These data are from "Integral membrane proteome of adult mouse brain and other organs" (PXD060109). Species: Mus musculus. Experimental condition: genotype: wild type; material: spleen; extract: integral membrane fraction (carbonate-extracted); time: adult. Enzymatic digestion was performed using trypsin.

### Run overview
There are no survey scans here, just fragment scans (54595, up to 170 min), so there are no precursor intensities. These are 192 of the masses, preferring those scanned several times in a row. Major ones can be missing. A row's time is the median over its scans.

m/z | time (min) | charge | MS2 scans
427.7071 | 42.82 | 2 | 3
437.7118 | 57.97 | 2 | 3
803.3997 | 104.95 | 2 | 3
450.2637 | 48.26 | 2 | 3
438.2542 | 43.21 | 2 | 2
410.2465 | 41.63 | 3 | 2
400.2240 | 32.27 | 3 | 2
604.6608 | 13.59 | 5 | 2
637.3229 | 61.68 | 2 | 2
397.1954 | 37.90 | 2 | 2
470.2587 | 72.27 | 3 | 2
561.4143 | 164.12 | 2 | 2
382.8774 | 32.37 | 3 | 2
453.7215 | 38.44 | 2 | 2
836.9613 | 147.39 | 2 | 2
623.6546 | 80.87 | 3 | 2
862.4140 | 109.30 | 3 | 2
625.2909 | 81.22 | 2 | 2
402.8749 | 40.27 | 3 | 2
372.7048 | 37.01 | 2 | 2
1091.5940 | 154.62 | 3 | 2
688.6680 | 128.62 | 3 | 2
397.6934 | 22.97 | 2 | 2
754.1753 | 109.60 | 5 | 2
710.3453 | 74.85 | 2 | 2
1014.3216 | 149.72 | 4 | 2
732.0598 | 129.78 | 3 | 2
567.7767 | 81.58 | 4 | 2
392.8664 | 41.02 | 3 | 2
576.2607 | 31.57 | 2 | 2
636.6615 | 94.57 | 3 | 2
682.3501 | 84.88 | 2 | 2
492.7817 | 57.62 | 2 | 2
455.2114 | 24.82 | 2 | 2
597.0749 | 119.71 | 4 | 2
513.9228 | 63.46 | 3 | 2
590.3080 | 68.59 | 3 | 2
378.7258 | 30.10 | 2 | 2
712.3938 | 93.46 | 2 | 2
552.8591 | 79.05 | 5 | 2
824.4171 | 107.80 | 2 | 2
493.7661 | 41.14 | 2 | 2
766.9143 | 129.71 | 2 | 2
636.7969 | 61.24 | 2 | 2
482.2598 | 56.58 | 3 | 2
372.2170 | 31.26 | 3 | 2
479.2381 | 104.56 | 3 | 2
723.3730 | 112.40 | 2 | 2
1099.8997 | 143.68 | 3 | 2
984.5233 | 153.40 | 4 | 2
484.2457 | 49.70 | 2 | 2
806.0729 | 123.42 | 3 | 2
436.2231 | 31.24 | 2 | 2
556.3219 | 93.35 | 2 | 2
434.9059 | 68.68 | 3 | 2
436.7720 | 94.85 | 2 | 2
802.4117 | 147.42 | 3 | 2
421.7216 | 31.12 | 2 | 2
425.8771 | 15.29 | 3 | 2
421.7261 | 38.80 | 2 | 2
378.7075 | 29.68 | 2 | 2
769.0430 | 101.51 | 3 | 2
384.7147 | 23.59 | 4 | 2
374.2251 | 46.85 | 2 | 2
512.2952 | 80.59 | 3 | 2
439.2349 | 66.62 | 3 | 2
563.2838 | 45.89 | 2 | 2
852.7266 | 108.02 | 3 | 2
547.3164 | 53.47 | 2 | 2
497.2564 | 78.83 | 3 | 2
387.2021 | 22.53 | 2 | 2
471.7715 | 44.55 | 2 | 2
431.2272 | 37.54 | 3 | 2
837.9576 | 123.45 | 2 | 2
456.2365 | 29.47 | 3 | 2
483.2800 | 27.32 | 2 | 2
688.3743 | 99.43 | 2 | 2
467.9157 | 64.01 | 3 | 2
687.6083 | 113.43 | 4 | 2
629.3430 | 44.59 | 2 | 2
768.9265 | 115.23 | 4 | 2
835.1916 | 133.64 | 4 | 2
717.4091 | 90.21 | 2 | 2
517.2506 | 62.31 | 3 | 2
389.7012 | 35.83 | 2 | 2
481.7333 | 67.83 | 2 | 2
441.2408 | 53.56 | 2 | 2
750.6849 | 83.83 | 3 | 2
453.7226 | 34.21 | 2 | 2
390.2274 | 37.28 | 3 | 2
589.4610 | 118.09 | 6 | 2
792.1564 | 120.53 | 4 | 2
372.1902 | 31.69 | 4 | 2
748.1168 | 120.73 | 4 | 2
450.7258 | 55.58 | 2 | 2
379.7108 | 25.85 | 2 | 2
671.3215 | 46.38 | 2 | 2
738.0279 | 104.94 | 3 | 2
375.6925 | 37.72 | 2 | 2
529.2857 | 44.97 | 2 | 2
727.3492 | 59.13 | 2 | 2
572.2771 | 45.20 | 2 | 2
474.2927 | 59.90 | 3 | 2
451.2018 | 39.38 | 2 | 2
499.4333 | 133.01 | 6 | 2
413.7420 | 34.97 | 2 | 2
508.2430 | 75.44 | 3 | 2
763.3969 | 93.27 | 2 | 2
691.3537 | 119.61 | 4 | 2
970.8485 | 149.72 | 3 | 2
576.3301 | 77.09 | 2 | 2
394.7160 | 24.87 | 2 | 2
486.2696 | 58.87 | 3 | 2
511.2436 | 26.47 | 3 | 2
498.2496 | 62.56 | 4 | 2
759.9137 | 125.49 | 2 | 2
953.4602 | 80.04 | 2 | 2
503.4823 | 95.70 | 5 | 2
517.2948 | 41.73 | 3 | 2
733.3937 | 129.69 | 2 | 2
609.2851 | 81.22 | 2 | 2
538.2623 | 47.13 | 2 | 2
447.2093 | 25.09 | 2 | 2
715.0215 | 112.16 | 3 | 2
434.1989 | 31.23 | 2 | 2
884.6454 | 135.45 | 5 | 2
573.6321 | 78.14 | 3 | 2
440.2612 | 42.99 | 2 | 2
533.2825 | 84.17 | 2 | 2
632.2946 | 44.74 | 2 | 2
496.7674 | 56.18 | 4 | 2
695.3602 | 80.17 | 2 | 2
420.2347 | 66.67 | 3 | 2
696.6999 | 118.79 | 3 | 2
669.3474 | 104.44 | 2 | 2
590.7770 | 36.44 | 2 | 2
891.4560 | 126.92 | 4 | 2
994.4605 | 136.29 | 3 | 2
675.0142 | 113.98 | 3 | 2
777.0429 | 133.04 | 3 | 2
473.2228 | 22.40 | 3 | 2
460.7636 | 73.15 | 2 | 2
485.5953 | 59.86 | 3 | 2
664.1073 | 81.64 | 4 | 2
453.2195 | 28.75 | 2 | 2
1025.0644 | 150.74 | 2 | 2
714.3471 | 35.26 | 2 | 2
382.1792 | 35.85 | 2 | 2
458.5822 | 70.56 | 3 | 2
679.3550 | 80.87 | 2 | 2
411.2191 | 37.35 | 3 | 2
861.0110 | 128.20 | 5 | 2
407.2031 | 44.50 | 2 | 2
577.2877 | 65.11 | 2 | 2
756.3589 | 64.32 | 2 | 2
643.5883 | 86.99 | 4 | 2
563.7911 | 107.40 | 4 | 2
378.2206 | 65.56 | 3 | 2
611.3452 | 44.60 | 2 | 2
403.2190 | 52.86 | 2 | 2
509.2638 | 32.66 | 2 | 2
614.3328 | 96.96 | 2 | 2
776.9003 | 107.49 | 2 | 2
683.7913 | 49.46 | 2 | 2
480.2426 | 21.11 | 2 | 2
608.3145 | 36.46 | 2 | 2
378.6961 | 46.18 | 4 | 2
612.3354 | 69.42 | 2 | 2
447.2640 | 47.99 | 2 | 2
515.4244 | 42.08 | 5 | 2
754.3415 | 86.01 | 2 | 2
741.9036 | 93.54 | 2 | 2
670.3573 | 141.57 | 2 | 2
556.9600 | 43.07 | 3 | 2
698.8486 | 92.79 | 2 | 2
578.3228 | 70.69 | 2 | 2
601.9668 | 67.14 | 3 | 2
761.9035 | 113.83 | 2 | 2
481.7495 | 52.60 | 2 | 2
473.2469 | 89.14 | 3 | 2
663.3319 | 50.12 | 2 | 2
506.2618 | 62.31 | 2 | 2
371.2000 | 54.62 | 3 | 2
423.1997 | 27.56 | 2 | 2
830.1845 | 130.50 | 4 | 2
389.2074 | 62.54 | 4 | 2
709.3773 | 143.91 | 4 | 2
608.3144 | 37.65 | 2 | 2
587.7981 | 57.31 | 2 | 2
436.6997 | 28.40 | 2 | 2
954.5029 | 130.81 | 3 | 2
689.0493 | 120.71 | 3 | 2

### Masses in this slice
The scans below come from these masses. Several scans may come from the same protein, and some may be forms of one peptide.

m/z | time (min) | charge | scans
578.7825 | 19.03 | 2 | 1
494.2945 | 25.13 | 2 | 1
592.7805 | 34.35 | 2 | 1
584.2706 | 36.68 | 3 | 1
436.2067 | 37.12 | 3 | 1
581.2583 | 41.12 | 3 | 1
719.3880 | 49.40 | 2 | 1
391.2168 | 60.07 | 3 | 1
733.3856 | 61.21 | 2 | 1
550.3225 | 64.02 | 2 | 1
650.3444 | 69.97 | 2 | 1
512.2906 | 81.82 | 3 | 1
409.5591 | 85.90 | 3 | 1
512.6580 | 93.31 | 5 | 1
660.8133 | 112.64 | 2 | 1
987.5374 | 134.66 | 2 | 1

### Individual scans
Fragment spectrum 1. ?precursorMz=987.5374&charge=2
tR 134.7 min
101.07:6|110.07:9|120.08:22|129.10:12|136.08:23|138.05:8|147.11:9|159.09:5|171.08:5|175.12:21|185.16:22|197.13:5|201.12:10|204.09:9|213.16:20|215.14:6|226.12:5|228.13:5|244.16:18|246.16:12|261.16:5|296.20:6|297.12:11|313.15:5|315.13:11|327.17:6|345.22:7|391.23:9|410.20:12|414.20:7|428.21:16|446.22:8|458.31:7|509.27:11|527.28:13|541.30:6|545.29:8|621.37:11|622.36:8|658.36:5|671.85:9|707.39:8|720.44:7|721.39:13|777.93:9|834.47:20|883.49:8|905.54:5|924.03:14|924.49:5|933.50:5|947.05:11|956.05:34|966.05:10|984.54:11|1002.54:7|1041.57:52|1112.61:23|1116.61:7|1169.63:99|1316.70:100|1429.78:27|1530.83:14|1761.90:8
Candidates:
  VLSGSTLFGAGTYVYLVAR: 0.99
Peak labels:
101.07:6 [none]|110.07:9 [none]|120.08:22 [imm(F)]|129.10:12 [none]|136.08:23 [imm(Y)]|138.05:8 [none]|147.11:9 [none]|159.09:5 [none]|171.08:5 [none]|175.12:21 [y1]|185.16:22 [a2]|197.13:5 [internal TL-H2O]|201.12:10 [internal LS]|204.09:9 [none]|213.16:20 [b2]|215.14:6 [internal TL]|226.12:5 [none]|228.13:5 [none]|244.16:18 [none]|246.16:12 [y2]|261.16:5 [internal LF]|296.20:6 [none]|297.12:11 [none]|313.15:5 [none]|315.13:11 [none]|327.17:6 [none]|345.22:7 [y3]|391.23:9 [none]|410.20:12 [none]|414.20:7 [none]|428.21:16 [none]|446.22:8 [none]|458.31:7 [y4]|509.27:11 [none]|527.28:13 [b6-H2O]|541.30:6 [none]|545.29:8 [b6]|621.37:11 [y5]|622.36:8 [none]|658.36:5 [none]|671.85:9 [none]|707.39:8 [none]|720.44:7 [y6]|721.39:13 [none]|777.93:9 [none]|834.47:20 [none]|883.49:8 [y7]|905.54:5 [none]|924.03:14 [none]|924.49:5 [none]|933.50:5 [b10]|947.05:11 [none]|956.05:34 [none]|966.05:10 [none]|984.54:11 [y8]|1002.54:7 [none]|1041.57:52 [y9]|1112.61:23 [y10]|1116.61:7 [none]|1169.63:99 [y11]|1316.70:100 [y12]|1429.78:27 [y13]|1530.83:14 [y14]|1761.90:8 [y17]

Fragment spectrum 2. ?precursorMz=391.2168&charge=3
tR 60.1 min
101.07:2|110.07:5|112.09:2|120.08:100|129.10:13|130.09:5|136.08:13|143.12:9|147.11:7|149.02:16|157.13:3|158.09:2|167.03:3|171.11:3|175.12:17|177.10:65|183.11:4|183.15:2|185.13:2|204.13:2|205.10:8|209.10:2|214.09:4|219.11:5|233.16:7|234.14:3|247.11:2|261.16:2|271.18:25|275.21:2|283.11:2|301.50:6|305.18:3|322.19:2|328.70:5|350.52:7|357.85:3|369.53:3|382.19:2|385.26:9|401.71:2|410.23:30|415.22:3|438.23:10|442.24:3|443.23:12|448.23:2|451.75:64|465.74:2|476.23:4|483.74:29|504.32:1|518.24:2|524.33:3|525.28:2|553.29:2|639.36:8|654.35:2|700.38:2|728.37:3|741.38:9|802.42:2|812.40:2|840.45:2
Candidates:
  FLAVSTDYKK: 0.99
Peak labels:
101.07:2 [none]|110.07:5 [none]|112.09:2 [none]|120.08:100 [imm(F)]|129.10:13 [y1-H2O]|130.09:5 [y1-NH3]|136.08:13 [imm(Y)]|143.12:9 [none]|147.11:7 [y1]|149.02:16 [none]|157.13:3 [none]|158.09:2 [none]|167.03:3 [none]|171.11:3 [none]|175.12:17 [none]|177.10:65 [none]|183.11:4 [none]|183.15:2 [none]|185.13:2 [none]|204.13:2 [none]|205.10:8 [none]|209.10:2 [none]|214.09:4 [none]|219.11:5 [none]|233.16:7 [a2]|234.14:3 [none]|247.11:2 [none]|261.16:2 [b2]|271.18:25 [none]|275.21:2 [y2]|283.11:2 [none]|301.50:6 [none]|305.18:3 [none]|322.19:2 [none]|328.70:5 [none]|350.52:7 [none]|357.85:3 [none]|369.53:3 [none]|382.19:2 [none]|385.26:9 [none]|401.71:2 [none]|410.23:30 [none]|415.22:3 [none]|438.23:10 [none]|442.24:3 [none]|443.23:12 [none]|448.23:2 [none]|451.75:64 [none]|465.74:2 [none]|476.23:4 [none]|483.74:29 [none]|504.32:1 [none]|518.24:2 [none]|524.33:3 [none]|525.28:2 [none]|553.29:2 [none]|639.36:8 [none]|654.35:2 [y5]|700.38:2 [none]|728.37:3 [none]|741.38:9 [y6]|802.42:2 [none]|812.40:2 [none]|840.45:2 [y7]

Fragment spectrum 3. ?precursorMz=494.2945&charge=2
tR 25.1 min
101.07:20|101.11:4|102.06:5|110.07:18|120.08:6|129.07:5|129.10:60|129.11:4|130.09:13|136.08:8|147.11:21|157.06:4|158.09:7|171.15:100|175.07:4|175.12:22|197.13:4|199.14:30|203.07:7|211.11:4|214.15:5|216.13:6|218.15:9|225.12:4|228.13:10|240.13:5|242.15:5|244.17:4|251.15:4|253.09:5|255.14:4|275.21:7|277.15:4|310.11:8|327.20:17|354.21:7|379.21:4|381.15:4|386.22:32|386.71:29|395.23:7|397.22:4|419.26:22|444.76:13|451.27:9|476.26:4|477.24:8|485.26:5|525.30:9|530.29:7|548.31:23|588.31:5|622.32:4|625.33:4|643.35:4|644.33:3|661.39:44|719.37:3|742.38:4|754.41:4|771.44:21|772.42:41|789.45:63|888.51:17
Candidates:
  VVQLEGSKK: 0.99
Peak labels:
101.07:20 [imm(Q)]|101.11:4 [imm(K)]|102.06:5 [imm(E)]|110.07:18 [none]|120.08:6 [none]|129.07:5 [none]|129.10:60 [y1-H2O]|129.11:4 [none]|130.09:13 [y1-NH3]|136.08:8 [none]|147.11:21 [y1]|157.06:4 [none]|158.09:7 [none]|171.15:100 [a2]|175.07:4 [none]|175.12:22 [none]|197.13:4 [none]|199.14:30 [b2]|203.07:7 [none]|211.11:4 [none]|214.15:5 [internal QL-CO]|216.13:6 [internal SK]|218.15:9 [none]|225.12:4 [none]|228.13:10 [internal VQ]|240.13:5 [none]|242.15:5 [internal QL]|244.17:4 [none]|251.15:4 [none]|253.09:5 [none]|255.14:4 [none]|275.21:7 [y2]|277.15:4 [none]|310.11:8 [none]|327.20:17 [b3]|354.21:7 [none]|379.21:4 [none]|381.15:4 [none]|386.22:32 [y7-H2O^2+]|386.71:29 [y7-NH3^2+]|395.23:7 [y7^2+]|397.22:4 [none]|419.26:22 [y4]|444.76:13 [y8^2+]|451.27:9 [none]|476.26:4 [none]|477.24:8 [none]|485.26:5 [none]|525.30:9 [none]|530.29:7 [y5-H2O]|548.31:23 [y5]|588.31:5 [none]|622.32:4 [none]|625.33:4 [none]|643.35:4 [none]|644.33:3 [none]|661.39:44 [y6]|719.37:3 [none]|742.38:4 [none]|754.41:4 [none]|771.44:21 [none]|772.42:41 [y7-NH3]|789.45:63 [y7]|888.51:17 [y8]

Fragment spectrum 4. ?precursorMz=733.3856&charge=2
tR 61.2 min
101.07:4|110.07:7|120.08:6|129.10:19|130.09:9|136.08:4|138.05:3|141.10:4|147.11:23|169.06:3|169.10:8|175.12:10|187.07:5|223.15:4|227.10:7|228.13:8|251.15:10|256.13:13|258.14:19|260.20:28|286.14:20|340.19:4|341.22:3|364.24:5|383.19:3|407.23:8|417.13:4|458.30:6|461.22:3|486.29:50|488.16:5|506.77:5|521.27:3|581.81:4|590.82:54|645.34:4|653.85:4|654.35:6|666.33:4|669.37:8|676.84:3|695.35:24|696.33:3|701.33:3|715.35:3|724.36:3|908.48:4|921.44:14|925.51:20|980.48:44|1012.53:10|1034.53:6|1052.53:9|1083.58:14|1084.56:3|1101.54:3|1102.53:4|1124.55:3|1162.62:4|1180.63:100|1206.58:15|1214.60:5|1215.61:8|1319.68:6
Candidates:
  (+27.99)-SAVPASPARDPELK: 0.85
Peak labels:
101.07:4 [none]|110.07:7 [none]|120.08:6 [none]|129.10:19 [y1-H2O]|130.09:9 [y1-NH3]|136.08:4 [none]|138.05:3 [none]|141.10:4 [internal PA-CO]|147.11:23 [y1]|169.06:3 [b2-H2O]|169.10:8 [internal PA]|175.12:10 [none]|187.07:5 [b2]|223.15:4 [none]|227.10:7 [internal PE]|228.13:8 [none]|251.15:10 [none]|256.13:13 [internal PAS]|258.14:19 [a3]|260.20:28 [y2]|286.14:20 [b3]|340.19:4 [internal PEL]|341.22:3 [none]|364.24:5 [none]|383.19:3 [b4]|407.23:8 [none]|417.13:4 [none]|458.30:6 [none]|461.22:3 [none]|486.29:50 [y4]|488.16:5 [none]|506.77:5 [y9^2+]|521.27:3 [none]|581.81:4 [y11-H2O^2+]|590.82:54 [y11^2+]|645.34:4 [none]|653.85:4 [none]|654.35:6 [none]|666.33:4 [none]|669.37:8 [none]|676.84:3 [none]|695.35:24 [none]|696.33:3 [none]|701.33:3 [none]|715.35:3 [none]|724.36:3 [none]|908.48:4 [y8-NH3]|921.44:14 [none]|925.51:20 [y8]|980.48:44 [b10]|1012.53:10 [y9]|1034.53:6 [none]|1052.53:9 [none]|1083.58:14 [y10]|1084.56:3 [none]|1101.54:3 [none]|1102.53:4 [none]|1124.55:3 [none]|1162.62:4 [y11-H2O]|1180.63:100 [y11]|1206.58:15 [b12]|1214.60:5 [none]|1215.61:8 [none]|1319.68:6 [none]

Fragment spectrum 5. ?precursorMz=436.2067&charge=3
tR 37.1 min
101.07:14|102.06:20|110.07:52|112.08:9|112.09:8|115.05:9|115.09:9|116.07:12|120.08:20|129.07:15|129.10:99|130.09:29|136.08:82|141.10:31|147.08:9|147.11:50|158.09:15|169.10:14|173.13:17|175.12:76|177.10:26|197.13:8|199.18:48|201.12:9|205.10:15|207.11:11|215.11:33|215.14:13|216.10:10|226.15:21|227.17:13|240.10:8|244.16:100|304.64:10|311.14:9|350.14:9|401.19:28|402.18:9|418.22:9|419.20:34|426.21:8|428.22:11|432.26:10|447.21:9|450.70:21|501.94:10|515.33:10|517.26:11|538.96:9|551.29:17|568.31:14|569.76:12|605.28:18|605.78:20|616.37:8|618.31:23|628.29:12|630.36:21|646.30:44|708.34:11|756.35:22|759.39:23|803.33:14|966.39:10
Candidates:
  PAGSTHGYEYPK: 0.99
Peak labels:
101.07:14 [none]|102.06:20 [imm(E)]|110.07:52 [imm(H)]|112.08:9 [none]|112.09:8 [none]|115.05:9 [none]|115.09:9 [none]|116.07:12 [none]|120.08:20 [none]|129.07:15 [none]|129.10:99 [y1-H2O]|130.09:29 [y1-NH3]|136.08:82 [imm(Y)]|141.10:31 [a2]|147.08:9 [none]|147.11:50 [y1]|158.09:15 [none]|169.10:14 [b2]|173.13:17 [none]|175.12:76 [none]|177.10:26 [none]|197.13:8 [none]|199.18:48 [none]|201.12:9 [none]|205.10:15 [none]|207.11:11 [none]|215.11:33 [none]|215.14:13 [none]|216.10:10 [internal AGS]|226.15:21 [y2-H2O]|227.17:13 [none]|240.10:8 [none]|244.16:100 [y2]|304.64:10 [b7^2+]|311.14:9 [none]|350.14:9 [internal GYE]|401.19:28 [none]|402.18:9 [none]|418.22:9 [none]|419.20:34 [none]|426.21:8 [none]|428.22:11 [none]|432.26:10 [none]|447.21:9 [y7^2+]|450.70:21 [b9^2+]|501.94:10 [none]|515.33:10 [none]|517.26:11 [none]|538.96:9 [none]|551.29:17 [none]|568.31:14 [none]|569.76:12 [y10^2+]|605.28:18 [y11^2+]|605.78:20 [y11^2+ isotope]|616.37:8 [none]|618.31:23 [none]|628.29:12 [none]|630.36:21 [none]|646.30:44 [none]|708.34:11 [none]|756.35:22 [y6]|759.39:23 [none]|803.33:14 [none]|966.39:10 [none]

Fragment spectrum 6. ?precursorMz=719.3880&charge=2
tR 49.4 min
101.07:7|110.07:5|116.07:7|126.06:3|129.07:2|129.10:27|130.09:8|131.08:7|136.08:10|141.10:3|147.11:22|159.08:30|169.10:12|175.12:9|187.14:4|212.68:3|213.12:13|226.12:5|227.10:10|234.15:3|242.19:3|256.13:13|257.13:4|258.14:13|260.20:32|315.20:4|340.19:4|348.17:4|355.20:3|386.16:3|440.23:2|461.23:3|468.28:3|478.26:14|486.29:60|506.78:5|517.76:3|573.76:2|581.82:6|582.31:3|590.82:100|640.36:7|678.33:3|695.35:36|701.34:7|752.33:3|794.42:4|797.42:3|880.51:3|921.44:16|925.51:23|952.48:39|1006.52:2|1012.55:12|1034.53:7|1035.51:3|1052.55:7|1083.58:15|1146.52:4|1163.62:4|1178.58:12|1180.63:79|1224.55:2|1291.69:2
Against scan 4, the neutral mass is about 28.00 Da lighter. Recurring here: scan 4's y2, y4, y8, y9, y9^2+, y10, y11 and y11^2+. Moved by the same mass: scan 4's b2 to 159.08, b3 to 258.14, b10 to 952.48, b12 to 1178.58.
Candidates:
  SAVPASPARDPELK: 0.99
Peak labels:
101.07:7 [none]|110.07:5 [none]|116.07:7 [none]|126.06:3 [none]|129.07:2 [none]|129.10:27 [y1-H2O]|130.09:8 [y1-NH3]|131.08:7 [a2]|136.08:10 [none]|141.10:3 [internal PA-CO]|147.11:22 [y1]|159.08:30 [b2]|169.10:12 [internal PA]|175.12:9 [none]|187.14:4 [none]|212.68:3 [none]|213.12:13 [none]|226.12:5 [none]|227.10:10 [internal PE]|234.15:3 [none]|242.19:3 [y2-H2O]|256.13:13 [internal PAS]|257.13:4 [none]|258.14:13 [b3]|260.20:32 [y2]|315.20:4 [none]|340.19:4 [internal PEL]|348.17:4 [none]|355.20:3 [none]|386.16:3 [none]|440.23:2 [internal PARD]|461.23:3 [none]|468.28:3 [y4-H2O]|478.26:14 [none]|486.29:60 [y4]|506.78:5 [y9^2+]|517.76:3 [none]|573.76:2 [none]|581.82:6 [y11-H2O^2+]|582.31:3 [y11-NH3^2+]|590.82:100 [y11^2+]|640.36:7 [y12^2+]|678.33:3 [none]|695.35:36 [none]|701.34:7 [none]|752.33:3 [none]|794.42:4 [none]|797.42:3 [none]|880.51:3 [none]|921.44:16 [none]|925.51:23 [y8]|952.48:39 [b10]|1006.52:2 [none]|1012.55:12 [y9]|1034.53:7 [none]|1035.51:3 [none]|1052.55:7 [none]|1083.58:15 [y10]|1146.52:4 [none]|1163.62:4 [none]|1178.58:12 [b12]|1180.63:79 [y11]|1224.55:2 [none]|1291.69:2 [none]

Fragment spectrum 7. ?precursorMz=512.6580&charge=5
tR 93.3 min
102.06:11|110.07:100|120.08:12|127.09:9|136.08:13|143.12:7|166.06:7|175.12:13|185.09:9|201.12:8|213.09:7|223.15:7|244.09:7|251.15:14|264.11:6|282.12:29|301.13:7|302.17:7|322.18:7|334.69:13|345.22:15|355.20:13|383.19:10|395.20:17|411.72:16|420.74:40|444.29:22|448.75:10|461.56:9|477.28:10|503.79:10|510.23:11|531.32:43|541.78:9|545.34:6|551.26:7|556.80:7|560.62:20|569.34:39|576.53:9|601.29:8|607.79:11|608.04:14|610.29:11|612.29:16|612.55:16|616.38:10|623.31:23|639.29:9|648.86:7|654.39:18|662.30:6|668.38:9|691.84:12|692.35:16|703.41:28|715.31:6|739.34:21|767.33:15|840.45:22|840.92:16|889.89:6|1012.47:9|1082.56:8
Candidates:
  ISGHLDQEPSLHYADLDHSVLGR: 0.99
Peak labels:
102.06:11 [imm(E)]|110.07:100 [imm(H)]|120.08:12 [none]|127.09:9 [none]|136.08:13 [imm(Y)]|143.12:7 [none]|166.06:7 [none]|175.12:13 [y1]|185.09:9 [none]|201.12:8 [b2]|213.09:7 [none]|223.15:7 [none]|244.09:7 [none]|251.15:14 [none]|264.11:6 [internal SGH-H2O]|282.12:29 [internal SGH]|301.13:7 [none]|302.17:7 [none]|322.18:7 [none]|334.69:13 [y6^2+]|345.22:15 [y3]|355.20:13 [none]|383.19:10 [none]|395.20:17 [b4]|411.72:16 [none]|420.74:40 [none]|444.29:22 [y4]|448.75:10 [y8^2+]|461.56:9 [y12^3+]|477.28:10 [none]|503.79:10 [none]|510.23:11 [none]|531.32:43 [y5]|541.78:9 [y10^2+]|545.34:6 [none]|551.26:7 [none]|556.80:7 [none]|560.62:20 [y15^3+]|569.34:39 [none]|576.53:9 [none]|601.29:8 [none]|607.79:11 [none]|608.04:14 [none]|610.29:11 [none]|612.29:16 [none]|612.55:16 [none]|616.38:10 [none]|623.31:23 [b6]|639.29:9 [none]|648.86:7 [none]|654.39:18 [none]|662.30:6 [none]|668.38:9 [y6]|691.84:12 [y12^2+]|692.35:16 [y12^2+ isotope]|703.41:28 [none]|715.31:6 [none]|739.34:21 [none]|767.33:15 [none]|840.45:22 [none]|840.92:16 [none]|889.89:6 [none]|1012.47:9 [none]|1082.56:8 [y10]

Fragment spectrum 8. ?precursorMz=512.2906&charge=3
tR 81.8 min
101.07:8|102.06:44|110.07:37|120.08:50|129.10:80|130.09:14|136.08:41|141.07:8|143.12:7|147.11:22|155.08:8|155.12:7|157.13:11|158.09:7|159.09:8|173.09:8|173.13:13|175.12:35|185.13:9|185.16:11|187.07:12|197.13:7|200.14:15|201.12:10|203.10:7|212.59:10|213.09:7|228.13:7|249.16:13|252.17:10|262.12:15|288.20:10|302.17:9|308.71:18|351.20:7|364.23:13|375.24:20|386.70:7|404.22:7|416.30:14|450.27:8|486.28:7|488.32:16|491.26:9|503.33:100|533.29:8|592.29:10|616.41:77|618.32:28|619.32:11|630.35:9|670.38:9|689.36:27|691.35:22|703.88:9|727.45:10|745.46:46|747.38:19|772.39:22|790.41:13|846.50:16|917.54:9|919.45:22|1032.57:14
Candidates:
  KFNLDATELSIRK: 0.99
Peak labels:
101.07:8 [none]|102.06:44 [imm(E)]|110.07:37 [none]|120.08:50 [imm(F)]|129.10:80 [y1-H2O]|130.09:14 [y1-NH3]|136.08:41 [none]|141.07:8 [none]|143.12:7 [none]|147.11:22 [y1]|155.08:8 [internal AT-H2O]|155.12:7 [none]|157.13:11 [none]|158.09:7 [none]|159.09:8 [none]|173.09:8 [internal AT]|173.13:13 [internal LS-CO]|175.12:35 [none]|185.13:9 [none]|185.16:11 [none]|187.07:12 [internal DA]|197.13:7 [none]|200.14:15 [y3-NH3^2+]|201.12:10 [internal LS]|203.10:7 [none]|212.59:10 [none]|213.09:7 [none]|228.13:7 [internal NL]|249.16:13 [none]|252.17:10 [y4^2+]|262.12:15 [internal FN]|288.20:10 [none]|302.17:9 [none]|308.71:18 [y5^2+]|351.20:7 [none]|364.23:13 [y6-H2O^2+]|375.24:20 [none]|386.70:7 [b7-H2O^2+]|404.22:7 [none]|416.30:14 [y3]|450.27:8 [y8-H2O^2+]|486.28:7 [b4-NH3]|488.32:16 [none]|491.26:9 [none]|503.33:100 [y4]|533.29:8 [none]|592.29:10 [none]|616.41:77 [y5]|618.32:28 [b5]|619.32:11 [none]|630.35:9 [y11^2+]|670.38:9 [none]|689.36:27 [b6]|691.35:22 [none]|703.88:9 [y12^2+]|727.45:10 [y6-H2O]|745.46:46 [y6]|747.38:19 [none]|772.39:22 [b7-H2O]|790.41:13 [b7]|846.50:16 [y7]|917.54:9 [y8]|919.45:22 [b8]|1032.57:14 [y9]

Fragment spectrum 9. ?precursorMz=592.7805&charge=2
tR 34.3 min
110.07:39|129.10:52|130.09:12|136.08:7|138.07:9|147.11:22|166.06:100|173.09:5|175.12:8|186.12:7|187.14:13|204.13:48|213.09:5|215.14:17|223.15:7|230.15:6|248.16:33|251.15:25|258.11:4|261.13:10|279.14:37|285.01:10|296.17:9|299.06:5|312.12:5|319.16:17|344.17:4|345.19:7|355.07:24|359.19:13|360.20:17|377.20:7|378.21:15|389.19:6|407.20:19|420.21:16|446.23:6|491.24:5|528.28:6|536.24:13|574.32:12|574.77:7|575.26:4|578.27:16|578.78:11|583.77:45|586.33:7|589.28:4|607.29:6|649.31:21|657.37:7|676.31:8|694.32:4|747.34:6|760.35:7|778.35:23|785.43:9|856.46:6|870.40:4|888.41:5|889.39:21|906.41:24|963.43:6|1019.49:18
Candidates:
  (+27.99)-HLQEASATDGK: 0.90
Peak labels:
110.07:39 [imm(H)]|129.10:52 [y1-H2O]|130.09:12 [y1-NH3]|136.08:7 [none]|138.07:9 [a1]|147.11:22 [y1]|166.06:100 [b1]|173.09:5 [internal AT]|175.12:8 [none]|186.12:7 [y2-H2O]|187.14:13 [none]|204.13:48 [y2]|213.09:5 [none]|215.14:17 [none]|223.15:7 [none]|230.15:6 [none]|248.16:33 [none]|251.15:25 [a2]|258.11:4 [internal QE]|261.13:10 [b2-H2O]|279.14:37 [b2]|285.01:10 [none]|296.17:9 [none]|299.06:5 [none]|312.12:5 [none]|319.16:17 [y3]|344.17:4 [none]|345.19:7 [none]|355.07:24 [none]|359.19:13 [none]|360.20:17 [none]|377.20:7 [none]|378.21:15 [none]|389.19:6 [b3-H2O]|407.20:19 [b3]|420.21:16 [y4]|446.23:6 [none]|491.24:5 [y5]|528.28:6 [none]|536.24:13 [b4]|574.32:12 [none]|574.77:7 [none]|575.26:4 [none]|578.27:16 [y6]|578.78:11 [none]|583.77:45 [prec-H2O^2+]|586.33:7 [none]|589.28:4 [b5-H2O]|607.29:6 [b5]|649.31:21 [y7]|657.37:7 [none]|676.31:8 [b6-H2O]|694.32:4 [none]|747.34:6 [b7-H2O]|760.35:7 [y8-H2O]|778.35:23 [y8]|785.43:9 [none]|856.46:6 [none]|870.40:4 [none]|888.41:5 [y9-H2O]|889.39:21 [y9-NH3]|906.41:24 [y9]|963.43:6 [none]|1019.49:18 [y10]

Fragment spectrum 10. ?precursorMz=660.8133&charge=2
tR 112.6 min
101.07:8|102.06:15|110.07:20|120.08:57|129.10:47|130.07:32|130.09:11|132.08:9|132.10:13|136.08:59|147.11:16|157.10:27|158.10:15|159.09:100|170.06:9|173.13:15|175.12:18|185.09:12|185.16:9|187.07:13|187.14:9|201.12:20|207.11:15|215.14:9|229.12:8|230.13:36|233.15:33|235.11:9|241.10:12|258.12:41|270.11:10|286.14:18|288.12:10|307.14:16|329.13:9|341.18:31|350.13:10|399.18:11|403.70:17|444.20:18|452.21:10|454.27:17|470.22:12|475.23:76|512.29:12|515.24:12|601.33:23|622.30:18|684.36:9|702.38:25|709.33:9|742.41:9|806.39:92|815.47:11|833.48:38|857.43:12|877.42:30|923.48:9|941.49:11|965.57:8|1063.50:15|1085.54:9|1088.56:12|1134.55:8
Candidates:
  WAWAPSFPAC(+57.02)K: 0.99
Peak labels:
101.07:8 [none]|102.06:15 [none]|110.07:20 [none]|120.08:57 [imm(F)]|129.10:47 [y1-H2O]|130.07:32 [none]|130.09:11 [y1-NH3]|132.08:9 [none]|132.10:13 [none]|136.08:59 [none]|147.11:16 [y1]|157.10:27 [internal PS-CO]|158.10:15 [none]|159.09:100 [imm(W)]|170.06:9 [none]|173.13:15 [none]|175.12:18 [none]|185.09:12 [internal PS]|185.16:9 [none]|187.07:13 [none]|187.14:9 [none]|201.12:20 [none]|207.11:15 [internal SF-CO]|215.14:9 [none]|229.12:8 [none]|230.13:36 [a2]|233.15:33 [none]|235.11:9 [internal SF]|241.10:12 [none]|258.12:41 [b2]|270.11:10 [none]|286.14:18 [none]|288.12:10 [none]|307.14:16 [y2]|329.13:9 [internal PAC(+57.02)]|341.18:31 [none]|350.13:10 [none]|399.18:11 [none]|403.70:17 [y7^2+]|444.20:18 [b3]|452.21:10 [none]|454.27:17 [none]|470.22:12 [none]|475.23:76 [y4]|512.29:12 [none]|515.24:12 [b4]|601.33:23 [none]|622.30:18 [y5]|684.36:9 [none]|702.38:25 [none]|709.33:9 [y6]|742.41:9 [none]|806.39:92 [y7]|815.47:11 [none]|833.48:38 [none]|857.43:12 [none]|877.42:30 [y8]|923.48:9 [none]|941.49:11 [none]|965.57:8 [none]|1063.50:15 [y9]|1085.54:9 [none]|1088.56:12 [none]|1134.55:8 [y10]

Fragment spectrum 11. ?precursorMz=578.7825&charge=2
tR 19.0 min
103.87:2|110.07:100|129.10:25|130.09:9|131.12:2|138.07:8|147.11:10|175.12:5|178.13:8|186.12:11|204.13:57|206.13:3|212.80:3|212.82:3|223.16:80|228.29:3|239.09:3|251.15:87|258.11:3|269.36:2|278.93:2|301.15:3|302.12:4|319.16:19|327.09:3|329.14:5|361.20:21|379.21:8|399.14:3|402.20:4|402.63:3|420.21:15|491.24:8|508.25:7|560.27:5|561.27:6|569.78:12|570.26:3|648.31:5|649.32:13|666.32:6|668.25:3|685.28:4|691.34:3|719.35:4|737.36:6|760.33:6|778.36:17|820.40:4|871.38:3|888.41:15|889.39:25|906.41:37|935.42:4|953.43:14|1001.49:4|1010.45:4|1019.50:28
Compared with scan 9, this peptide measures about 28.00 Da lighter. Recurring here: scan 9's y2, y3, y4, y5, y7, y8, y9 and y10. Shifted by that mass: scan 9's b2 to 251.15, b3 to 379.21, b4 to 508.25.
Candidates:
  HLQEASATDGK: 0.99
Peak labels:
103.87:2 [none]|110.07:100 [imm(H)]|129.10:25 [y1-H2O]|130.09:9 [y1-NH3]|131.12:2 [none]|138.07:8 [none]|147.11:10 [y1]|175.12:5 [none]|178.13:8 [none]|186.12:11 [y2-H2O]|204.13:57 [y2]|206.13:3 [none]|212.80:3 [none]|212.82:3 [none]|223.16:80 [a2]|228.29:3 [none]|239.09:3 [none]|251.15:87 [b2]|258.11:3 [internal QE]|269.36:2 [none]|278.93:2 [none]|301.15:3 [y3-H2O]|302.12:4 [none]|319.16:19 [y3]|327.09:3 [none]|329.14:5 [internal QEA]|361.20:21 [b3-H2O]|379.21:8 [b3]|399.14:3 [none]|402.20:4 [y4-H2O]|402.63:3 [none]|420.21:15 [y4]|491.24:8 [y5]|508.25:7 [b4]|560.27:5 [y6-H2O]|561.27:6 [b5-H2O]|569.78:12 [prec-H2O^2+]|570.26:3 [prec-NH3^2+]|648.31:5 [b6-H2O]|649.32:13 [y7]|666.32:6 [b6]|668.25:3 [none]|685.28:4 [none]|691.34:3 [none]|719.35:4 [b7-H2O]|737.36:6 [b7]|760.33:6 [none]|778.36:17 [y8]|820.40:4 [b8-H2O]|871.38:3 [none]|888.41:15 [y9-H2O]|889.39:25 [y9-NH3]|906.41:37 [y9]|935.42:4 [b9-H2O]|953.43:14 [b9]|1001.49:4 [y10-H2O]|1010.45:4 [b10]|1019.50:28 [y10]

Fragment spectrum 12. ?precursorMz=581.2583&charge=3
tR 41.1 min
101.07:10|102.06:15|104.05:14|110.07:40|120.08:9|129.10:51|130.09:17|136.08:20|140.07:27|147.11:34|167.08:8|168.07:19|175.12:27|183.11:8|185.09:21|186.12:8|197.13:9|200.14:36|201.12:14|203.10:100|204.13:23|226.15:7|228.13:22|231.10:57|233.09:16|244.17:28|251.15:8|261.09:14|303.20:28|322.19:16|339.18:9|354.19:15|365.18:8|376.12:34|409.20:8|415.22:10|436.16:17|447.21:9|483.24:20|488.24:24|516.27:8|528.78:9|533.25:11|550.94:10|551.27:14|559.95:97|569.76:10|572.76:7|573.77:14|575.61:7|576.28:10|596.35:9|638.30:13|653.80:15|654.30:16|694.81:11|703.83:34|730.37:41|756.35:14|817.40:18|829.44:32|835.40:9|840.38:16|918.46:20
Candidates:
  AGC(+47.98)RPAGSTHGYEYPK: 0.35
Peak labels:
101.07:10 [a2]|102.06:15 [imm(E)]|104.05:14 [none]|110.07:40 [imm(H)]|120.08:9 [none]|129.10:51 [y1-H2O]|130.09:17 [y1-NH3]|136.08:20 [imm(Y)]|140.07:27 [none]|147.11:34 [y1]|167.08:8 [none]|168.07:19 [none]|175.12:27 [none]|183.11:8 [none]|185.09:21 [none]|186.12:8 [none]|197.13:9 [none]|200.14:36 [none]|201.12:14 [none]|203.10:100 [none]|204.13:23 [none]|226.15:7 [y2-H2O]|228.13:22 [none]|231.10:57 [none]|233.09:16 [none]|244.17:28 [y2]|251.15:8 [none]|261.09:14 [none]|303.20:28 [none]|322.19:16 [none]|339.18:9 [none]|354.19:15 [none]|365.18:8 [none]|376.12:34 [none]|409.20:8 [none]|415.22:10 [none]|436.16:17 [b4]|447.21:9 [y7^2+]|483.24:20 [none]|488.24:24 [y13^3+]|516.27:8 [none]|528.78:9 [none]|533.25:11 [none]|550.94:10 [none]|551.27:14 [none]|559.95:97 [none]|569.76:10 [y10^2+]|572.76:7 [none]|573.77:14 [none]|575.61:7 [none]|576.28:10 [none]|596.35:9 [none]|638.30:13 [none]|653.80:15 [y12^2+]|654.30:16 [y12^2+ isotope]|694.81:11 [none]|703.83:34 [none]|730.37:41 [none]|756.35:14 [y6]|817.40:18 [none]|829.44:32 [none]|835.40:9 [none]|840.38:16 [none]|918.46:20 [none]

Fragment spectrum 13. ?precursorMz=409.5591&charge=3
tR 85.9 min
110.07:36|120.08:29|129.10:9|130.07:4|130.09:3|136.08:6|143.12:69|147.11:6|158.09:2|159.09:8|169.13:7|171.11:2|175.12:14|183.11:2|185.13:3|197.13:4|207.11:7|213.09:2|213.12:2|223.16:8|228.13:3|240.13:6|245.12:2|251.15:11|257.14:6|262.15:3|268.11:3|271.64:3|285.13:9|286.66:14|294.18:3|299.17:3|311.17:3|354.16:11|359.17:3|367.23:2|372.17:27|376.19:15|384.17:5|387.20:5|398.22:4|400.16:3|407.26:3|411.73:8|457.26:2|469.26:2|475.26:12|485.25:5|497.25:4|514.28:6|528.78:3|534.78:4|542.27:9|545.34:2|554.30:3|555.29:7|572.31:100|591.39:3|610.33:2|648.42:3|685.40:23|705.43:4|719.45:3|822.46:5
Candidates: not identified

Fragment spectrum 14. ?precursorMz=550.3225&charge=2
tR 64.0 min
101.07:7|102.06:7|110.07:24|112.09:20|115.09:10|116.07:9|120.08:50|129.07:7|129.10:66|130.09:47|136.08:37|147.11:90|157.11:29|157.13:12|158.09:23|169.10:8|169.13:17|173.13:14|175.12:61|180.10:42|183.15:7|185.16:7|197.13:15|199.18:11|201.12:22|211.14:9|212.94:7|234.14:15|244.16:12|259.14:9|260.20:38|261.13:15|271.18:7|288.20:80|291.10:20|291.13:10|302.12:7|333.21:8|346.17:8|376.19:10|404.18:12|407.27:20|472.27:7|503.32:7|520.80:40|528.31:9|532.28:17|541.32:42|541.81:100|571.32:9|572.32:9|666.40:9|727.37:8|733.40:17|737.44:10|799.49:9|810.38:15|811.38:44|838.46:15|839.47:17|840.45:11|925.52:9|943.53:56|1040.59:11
Candidates:
  RPILWASTR: 0.99
Peak labels:
101.07:7 [none]|102.06:7 [none]|110.07:24 [none]|112.09:20 [imm(R-NH3)]|115.09:10 [none]|116.07:9 [none]|120.08:50 [none]|129.07:7 [none]|129.10:66 [none]|130.09:47 [none]|136.08:37 [none]|147.11:90 [none]|157.11:29 [y1-H2O]|157.13:12 [none]|158.09:23 [y1-NH3]|169.10:8 [none]|169.13:17 [none]|173.13:14 [none]|175.12:61 [y1]|180.10:42 [none]|183.15:7 [none]|185.16:7 [none]|197.13:15 [none]|199.18:11 [none]|201.12:22 [none]|211.14:9 [none]|212.94:7 [none]|234.14:15 [none]|244.16:12 [none]|259.14:9 [y2-NH3]|260.20:38 [none]|261.13:15 [none]|271.18:7 [none]|288.20:80 [none]|291.10:20 [none]|291.13:10 [none]|302.12:7 [none]|333.21:8 [none]|346.17:8 [y3-NH3]|376.19:10 [none]|404.18:12 [none]|407.27:20 [none]|472.27:7 [y8^2+]|503.32:7 [none]|520.80:40 [none]|528.31:9 [none]|532.28:17 [none]|541.32:42 [prec-H2O^2+]|541.81:100 [prec-NH3^2+]|571.32:9 [none]|572.32:9 [none]|666.40:9 [b5]|727.37:8 [none]|733.40:17 [y6]|737.44:10 [b6]|799.49:9 [none]|810.38:15 [none]|811.38:44 [none]|838.46:15 [none]|839.47:17 [none]|840.45:11 [none]|925.52:9 [b8]|943.53:56 [y8]|1040.59:11 [none]

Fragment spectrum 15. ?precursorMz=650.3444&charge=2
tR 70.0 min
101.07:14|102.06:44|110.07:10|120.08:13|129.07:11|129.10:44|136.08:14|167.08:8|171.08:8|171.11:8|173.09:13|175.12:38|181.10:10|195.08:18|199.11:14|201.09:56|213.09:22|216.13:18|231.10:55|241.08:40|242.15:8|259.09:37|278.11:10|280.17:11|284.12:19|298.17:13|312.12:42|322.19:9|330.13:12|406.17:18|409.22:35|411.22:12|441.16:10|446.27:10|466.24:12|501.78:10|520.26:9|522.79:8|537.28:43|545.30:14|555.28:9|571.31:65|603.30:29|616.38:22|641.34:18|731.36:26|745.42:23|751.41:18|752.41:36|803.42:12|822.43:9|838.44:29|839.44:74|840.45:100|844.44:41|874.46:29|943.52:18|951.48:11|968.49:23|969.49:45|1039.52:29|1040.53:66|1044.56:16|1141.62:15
Candidates:
  GTPTVLQHFSGR: 0.99
Peak labels:
101.07:14 [imm(Q)]|102.06:44 [none]|110.07:10 [imm(H)]|120.08:13 [imm(F)]|129.07:11 [none]|129.10:44 [none]|136.08:14 [none]|167.08:8 [none]|171.08:8 [none]|171.11:8 [none]|173.09:13 [none]|175.12:38 [y1]|181.10:10 [none]|195.08:18 [none]|199.11:14 [none]|201.09:56 [none]|213.09:22 [none]|216.13:18 [none]|231.10:55 [none]|241.08:40 [none]|242.15:8 [none]|259.09:37 [none]|278.11:10 [none]|280.17:11 [internal PTV-H2O]|284.12:19 [none]|298.17:13 [internal PTV]|312.12:42 [none]|322.19:9 [none]|330.13:12 [none]|406.17:18 [none]|409.22:35 [none]|411.22:12 [none]|441.16:10 [none]|446.27:10 [none]|466.24:12 [y4]|501.78:10 [none]|520.26:9 [none]|522.79:8 [y9^2+]|537.28:43 [none]|545.30:14 [none]|555.28:9 [none]|571.31:65 [y10^2+]|603.30:29 [y5]|616.38:22 [none]|641.34:18 [prec-H2O^2+]|731.36:26 [y6]|745.42:23 [none]|751.41:18 [none]|752.41:36 [none]|803.42:12 [none]|822.43:9 [none]|838.44:29 [none]|839.44:74 [none]|840.45:100 [none]|844.44:41 [y7]|874.46:29 [none]|943.52:18 [y8]|951.48:11 [none]|968.49:23 [none]|969.49:45 [none]|1039.52:29 [none]|1040.53:66 [none]|1044.56:16 [y9]|1141.62:15 [y10]
Apparently also in the isolation window: EEAESTLQSFR (2+, m/z 648.81): b2 259.09; y2 322.19; b3 330.13; y3 409.22; y4 537.28; y6 751.41; y7 838.44

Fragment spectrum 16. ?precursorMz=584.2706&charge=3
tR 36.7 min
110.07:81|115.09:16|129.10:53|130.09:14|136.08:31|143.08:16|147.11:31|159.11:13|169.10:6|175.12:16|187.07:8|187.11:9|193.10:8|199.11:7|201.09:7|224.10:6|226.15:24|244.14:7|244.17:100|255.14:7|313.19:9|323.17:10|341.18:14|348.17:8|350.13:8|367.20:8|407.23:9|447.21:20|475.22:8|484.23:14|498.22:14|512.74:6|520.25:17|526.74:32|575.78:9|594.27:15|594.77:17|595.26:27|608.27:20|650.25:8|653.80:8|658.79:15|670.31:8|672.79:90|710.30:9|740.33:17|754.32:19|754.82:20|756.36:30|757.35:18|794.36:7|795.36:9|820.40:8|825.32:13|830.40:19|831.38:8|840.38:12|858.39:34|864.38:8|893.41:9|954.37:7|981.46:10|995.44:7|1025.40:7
Compared with scan 5, the neutral mass is about 444.19 Da heavier. Shared peaks include that scan's y1, y2, y6 and y7^2+. Shifted by that mass, divided by the ion's charge: scan 5's b7^2+ to 526.74 (b11^2+ here), b9^2+ to 672.79 (b13^2+ here).
Candidates:
  AGC(+57.02)RPAGSTHGYEYPK: 0.99
Peak labels:
110.07:81 [imm(H)]|115.09:16 [none]|129.10:53 [y1-H2O]|130.09:14 [y1-NH3]|136.08:31 [imm(Y)]|143.08:16 [none]|147.11:31 [y1]|159.11:13 [none]|169.10:6 [internal PA]|175.12:16 [none]|187.07:8 [none]|187.11:9 [none]|193.10:8 [none]|199.11:7 [none]|201.09:7 [none]|224.10:6 [none]|226.15:24 [y2-H2O]|244.14:7 [none]|244.17:100 [y2]|255.14:7 [none]|313.19:9 [none]|323.17:10 [none]|341.18:14 [none]|348.17:8 [none]|350.13:8 [internal GYE]|367.20:8 [none]|407.23:9 [y3]|447.21:20 [y7^2+]|475.22:8 [none]|484.23:14 [none]|498.22:14 [b10^2+]|512.74:6 [none]|520.25:17 [none]|526.74:32 [b11^2+]|575.78:9 [none]|594.27:15 [none]|594.77:17 [none]|595.26:27 [none]|608.27:20 [b12^2+]|650.25:8 [none]|653.80:8 [y12^2+]|658.79:15 [none]|670.31:8 [b7]|672.79:90 [b13^2+]|710.30:9 [none]|740.33:17 [none]|754.32:19 [b14^2+]|754.82:20 [b14^2+ isotope]|756.36:30 [y6]|757.35:18 [b8]|794.36:7 [none]|795.36:9 [none]|820.40:8 [none]|825.32:13 [none]|830.40:19 [none]|831.38:8 [y15-H2O^2+]|840.38:12 [y15^2+]|858.39:34 [b9]|864.38:8 [none]|893.41:9 [y7]|954.37:7 [none]|981.46:10 [none]|995.44:7 [b10]|1025.40:7 [none]

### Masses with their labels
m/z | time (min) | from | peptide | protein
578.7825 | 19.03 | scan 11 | HLQEASATDGK | Gpr107
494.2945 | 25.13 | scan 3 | VVQLEGSKK | Pgd
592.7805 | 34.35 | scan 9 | (+27.99)-HLQEASATDGK | Gpr107
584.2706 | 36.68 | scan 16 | AGC(+57.02)RPAGSTHGYEYPK | Mpig6b
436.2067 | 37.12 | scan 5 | PAGSTHGYEYPK | Mpig6b
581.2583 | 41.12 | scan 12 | AGC(+47.98)RPAGSTHGYEYPK (only a guess) | Mpig6b, if the peptide is right
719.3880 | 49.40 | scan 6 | SAVPASPARDPELK | Dmac1
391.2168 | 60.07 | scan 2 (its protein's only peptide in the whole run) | FLAVSTDYKK | Ndufa4l2 (rests on one peptide)
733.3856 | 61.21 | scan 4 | (+27.99)-SAVPASPARDPELK | Dmac1
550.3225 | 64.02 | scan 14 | RPILWASTR | Mpig6b
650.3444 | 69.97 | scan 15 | GTPTVLQHFSGR | Mpig6b
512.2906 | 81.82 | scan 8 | KFNLDATELSIRK | Stx6
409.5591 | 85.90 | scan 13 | unknown | -
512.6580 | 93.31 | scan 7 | ISGHLDQEPSLHYADLDHSVLGR | Mpig6b
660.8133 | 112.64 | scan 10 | WAWAPSFPAC(+57.02)K | Mpig6b
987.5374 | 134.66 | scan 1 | VLSGSTLFGAGTYVYLVAR | Dmac1

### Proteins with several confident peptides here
- Scans 1, 4 and 6: 2 peptides of Distal membrane-arm assembly complex protein 1 (Dmac1, Q9CQ00). These scans cover residues 31-44 and 51-69 of its 111 residues.
- Scans 5, 7, 10, 14, 15 and 16: 6 peptides of Megakaryocyte and platelet inhibitory receptor G6b (Mpig6b, D7PDD4). These scans cover residues 44-54, 61-81, 125-140 and 200-222 of its 242 residues. Scan 12 may belong here too.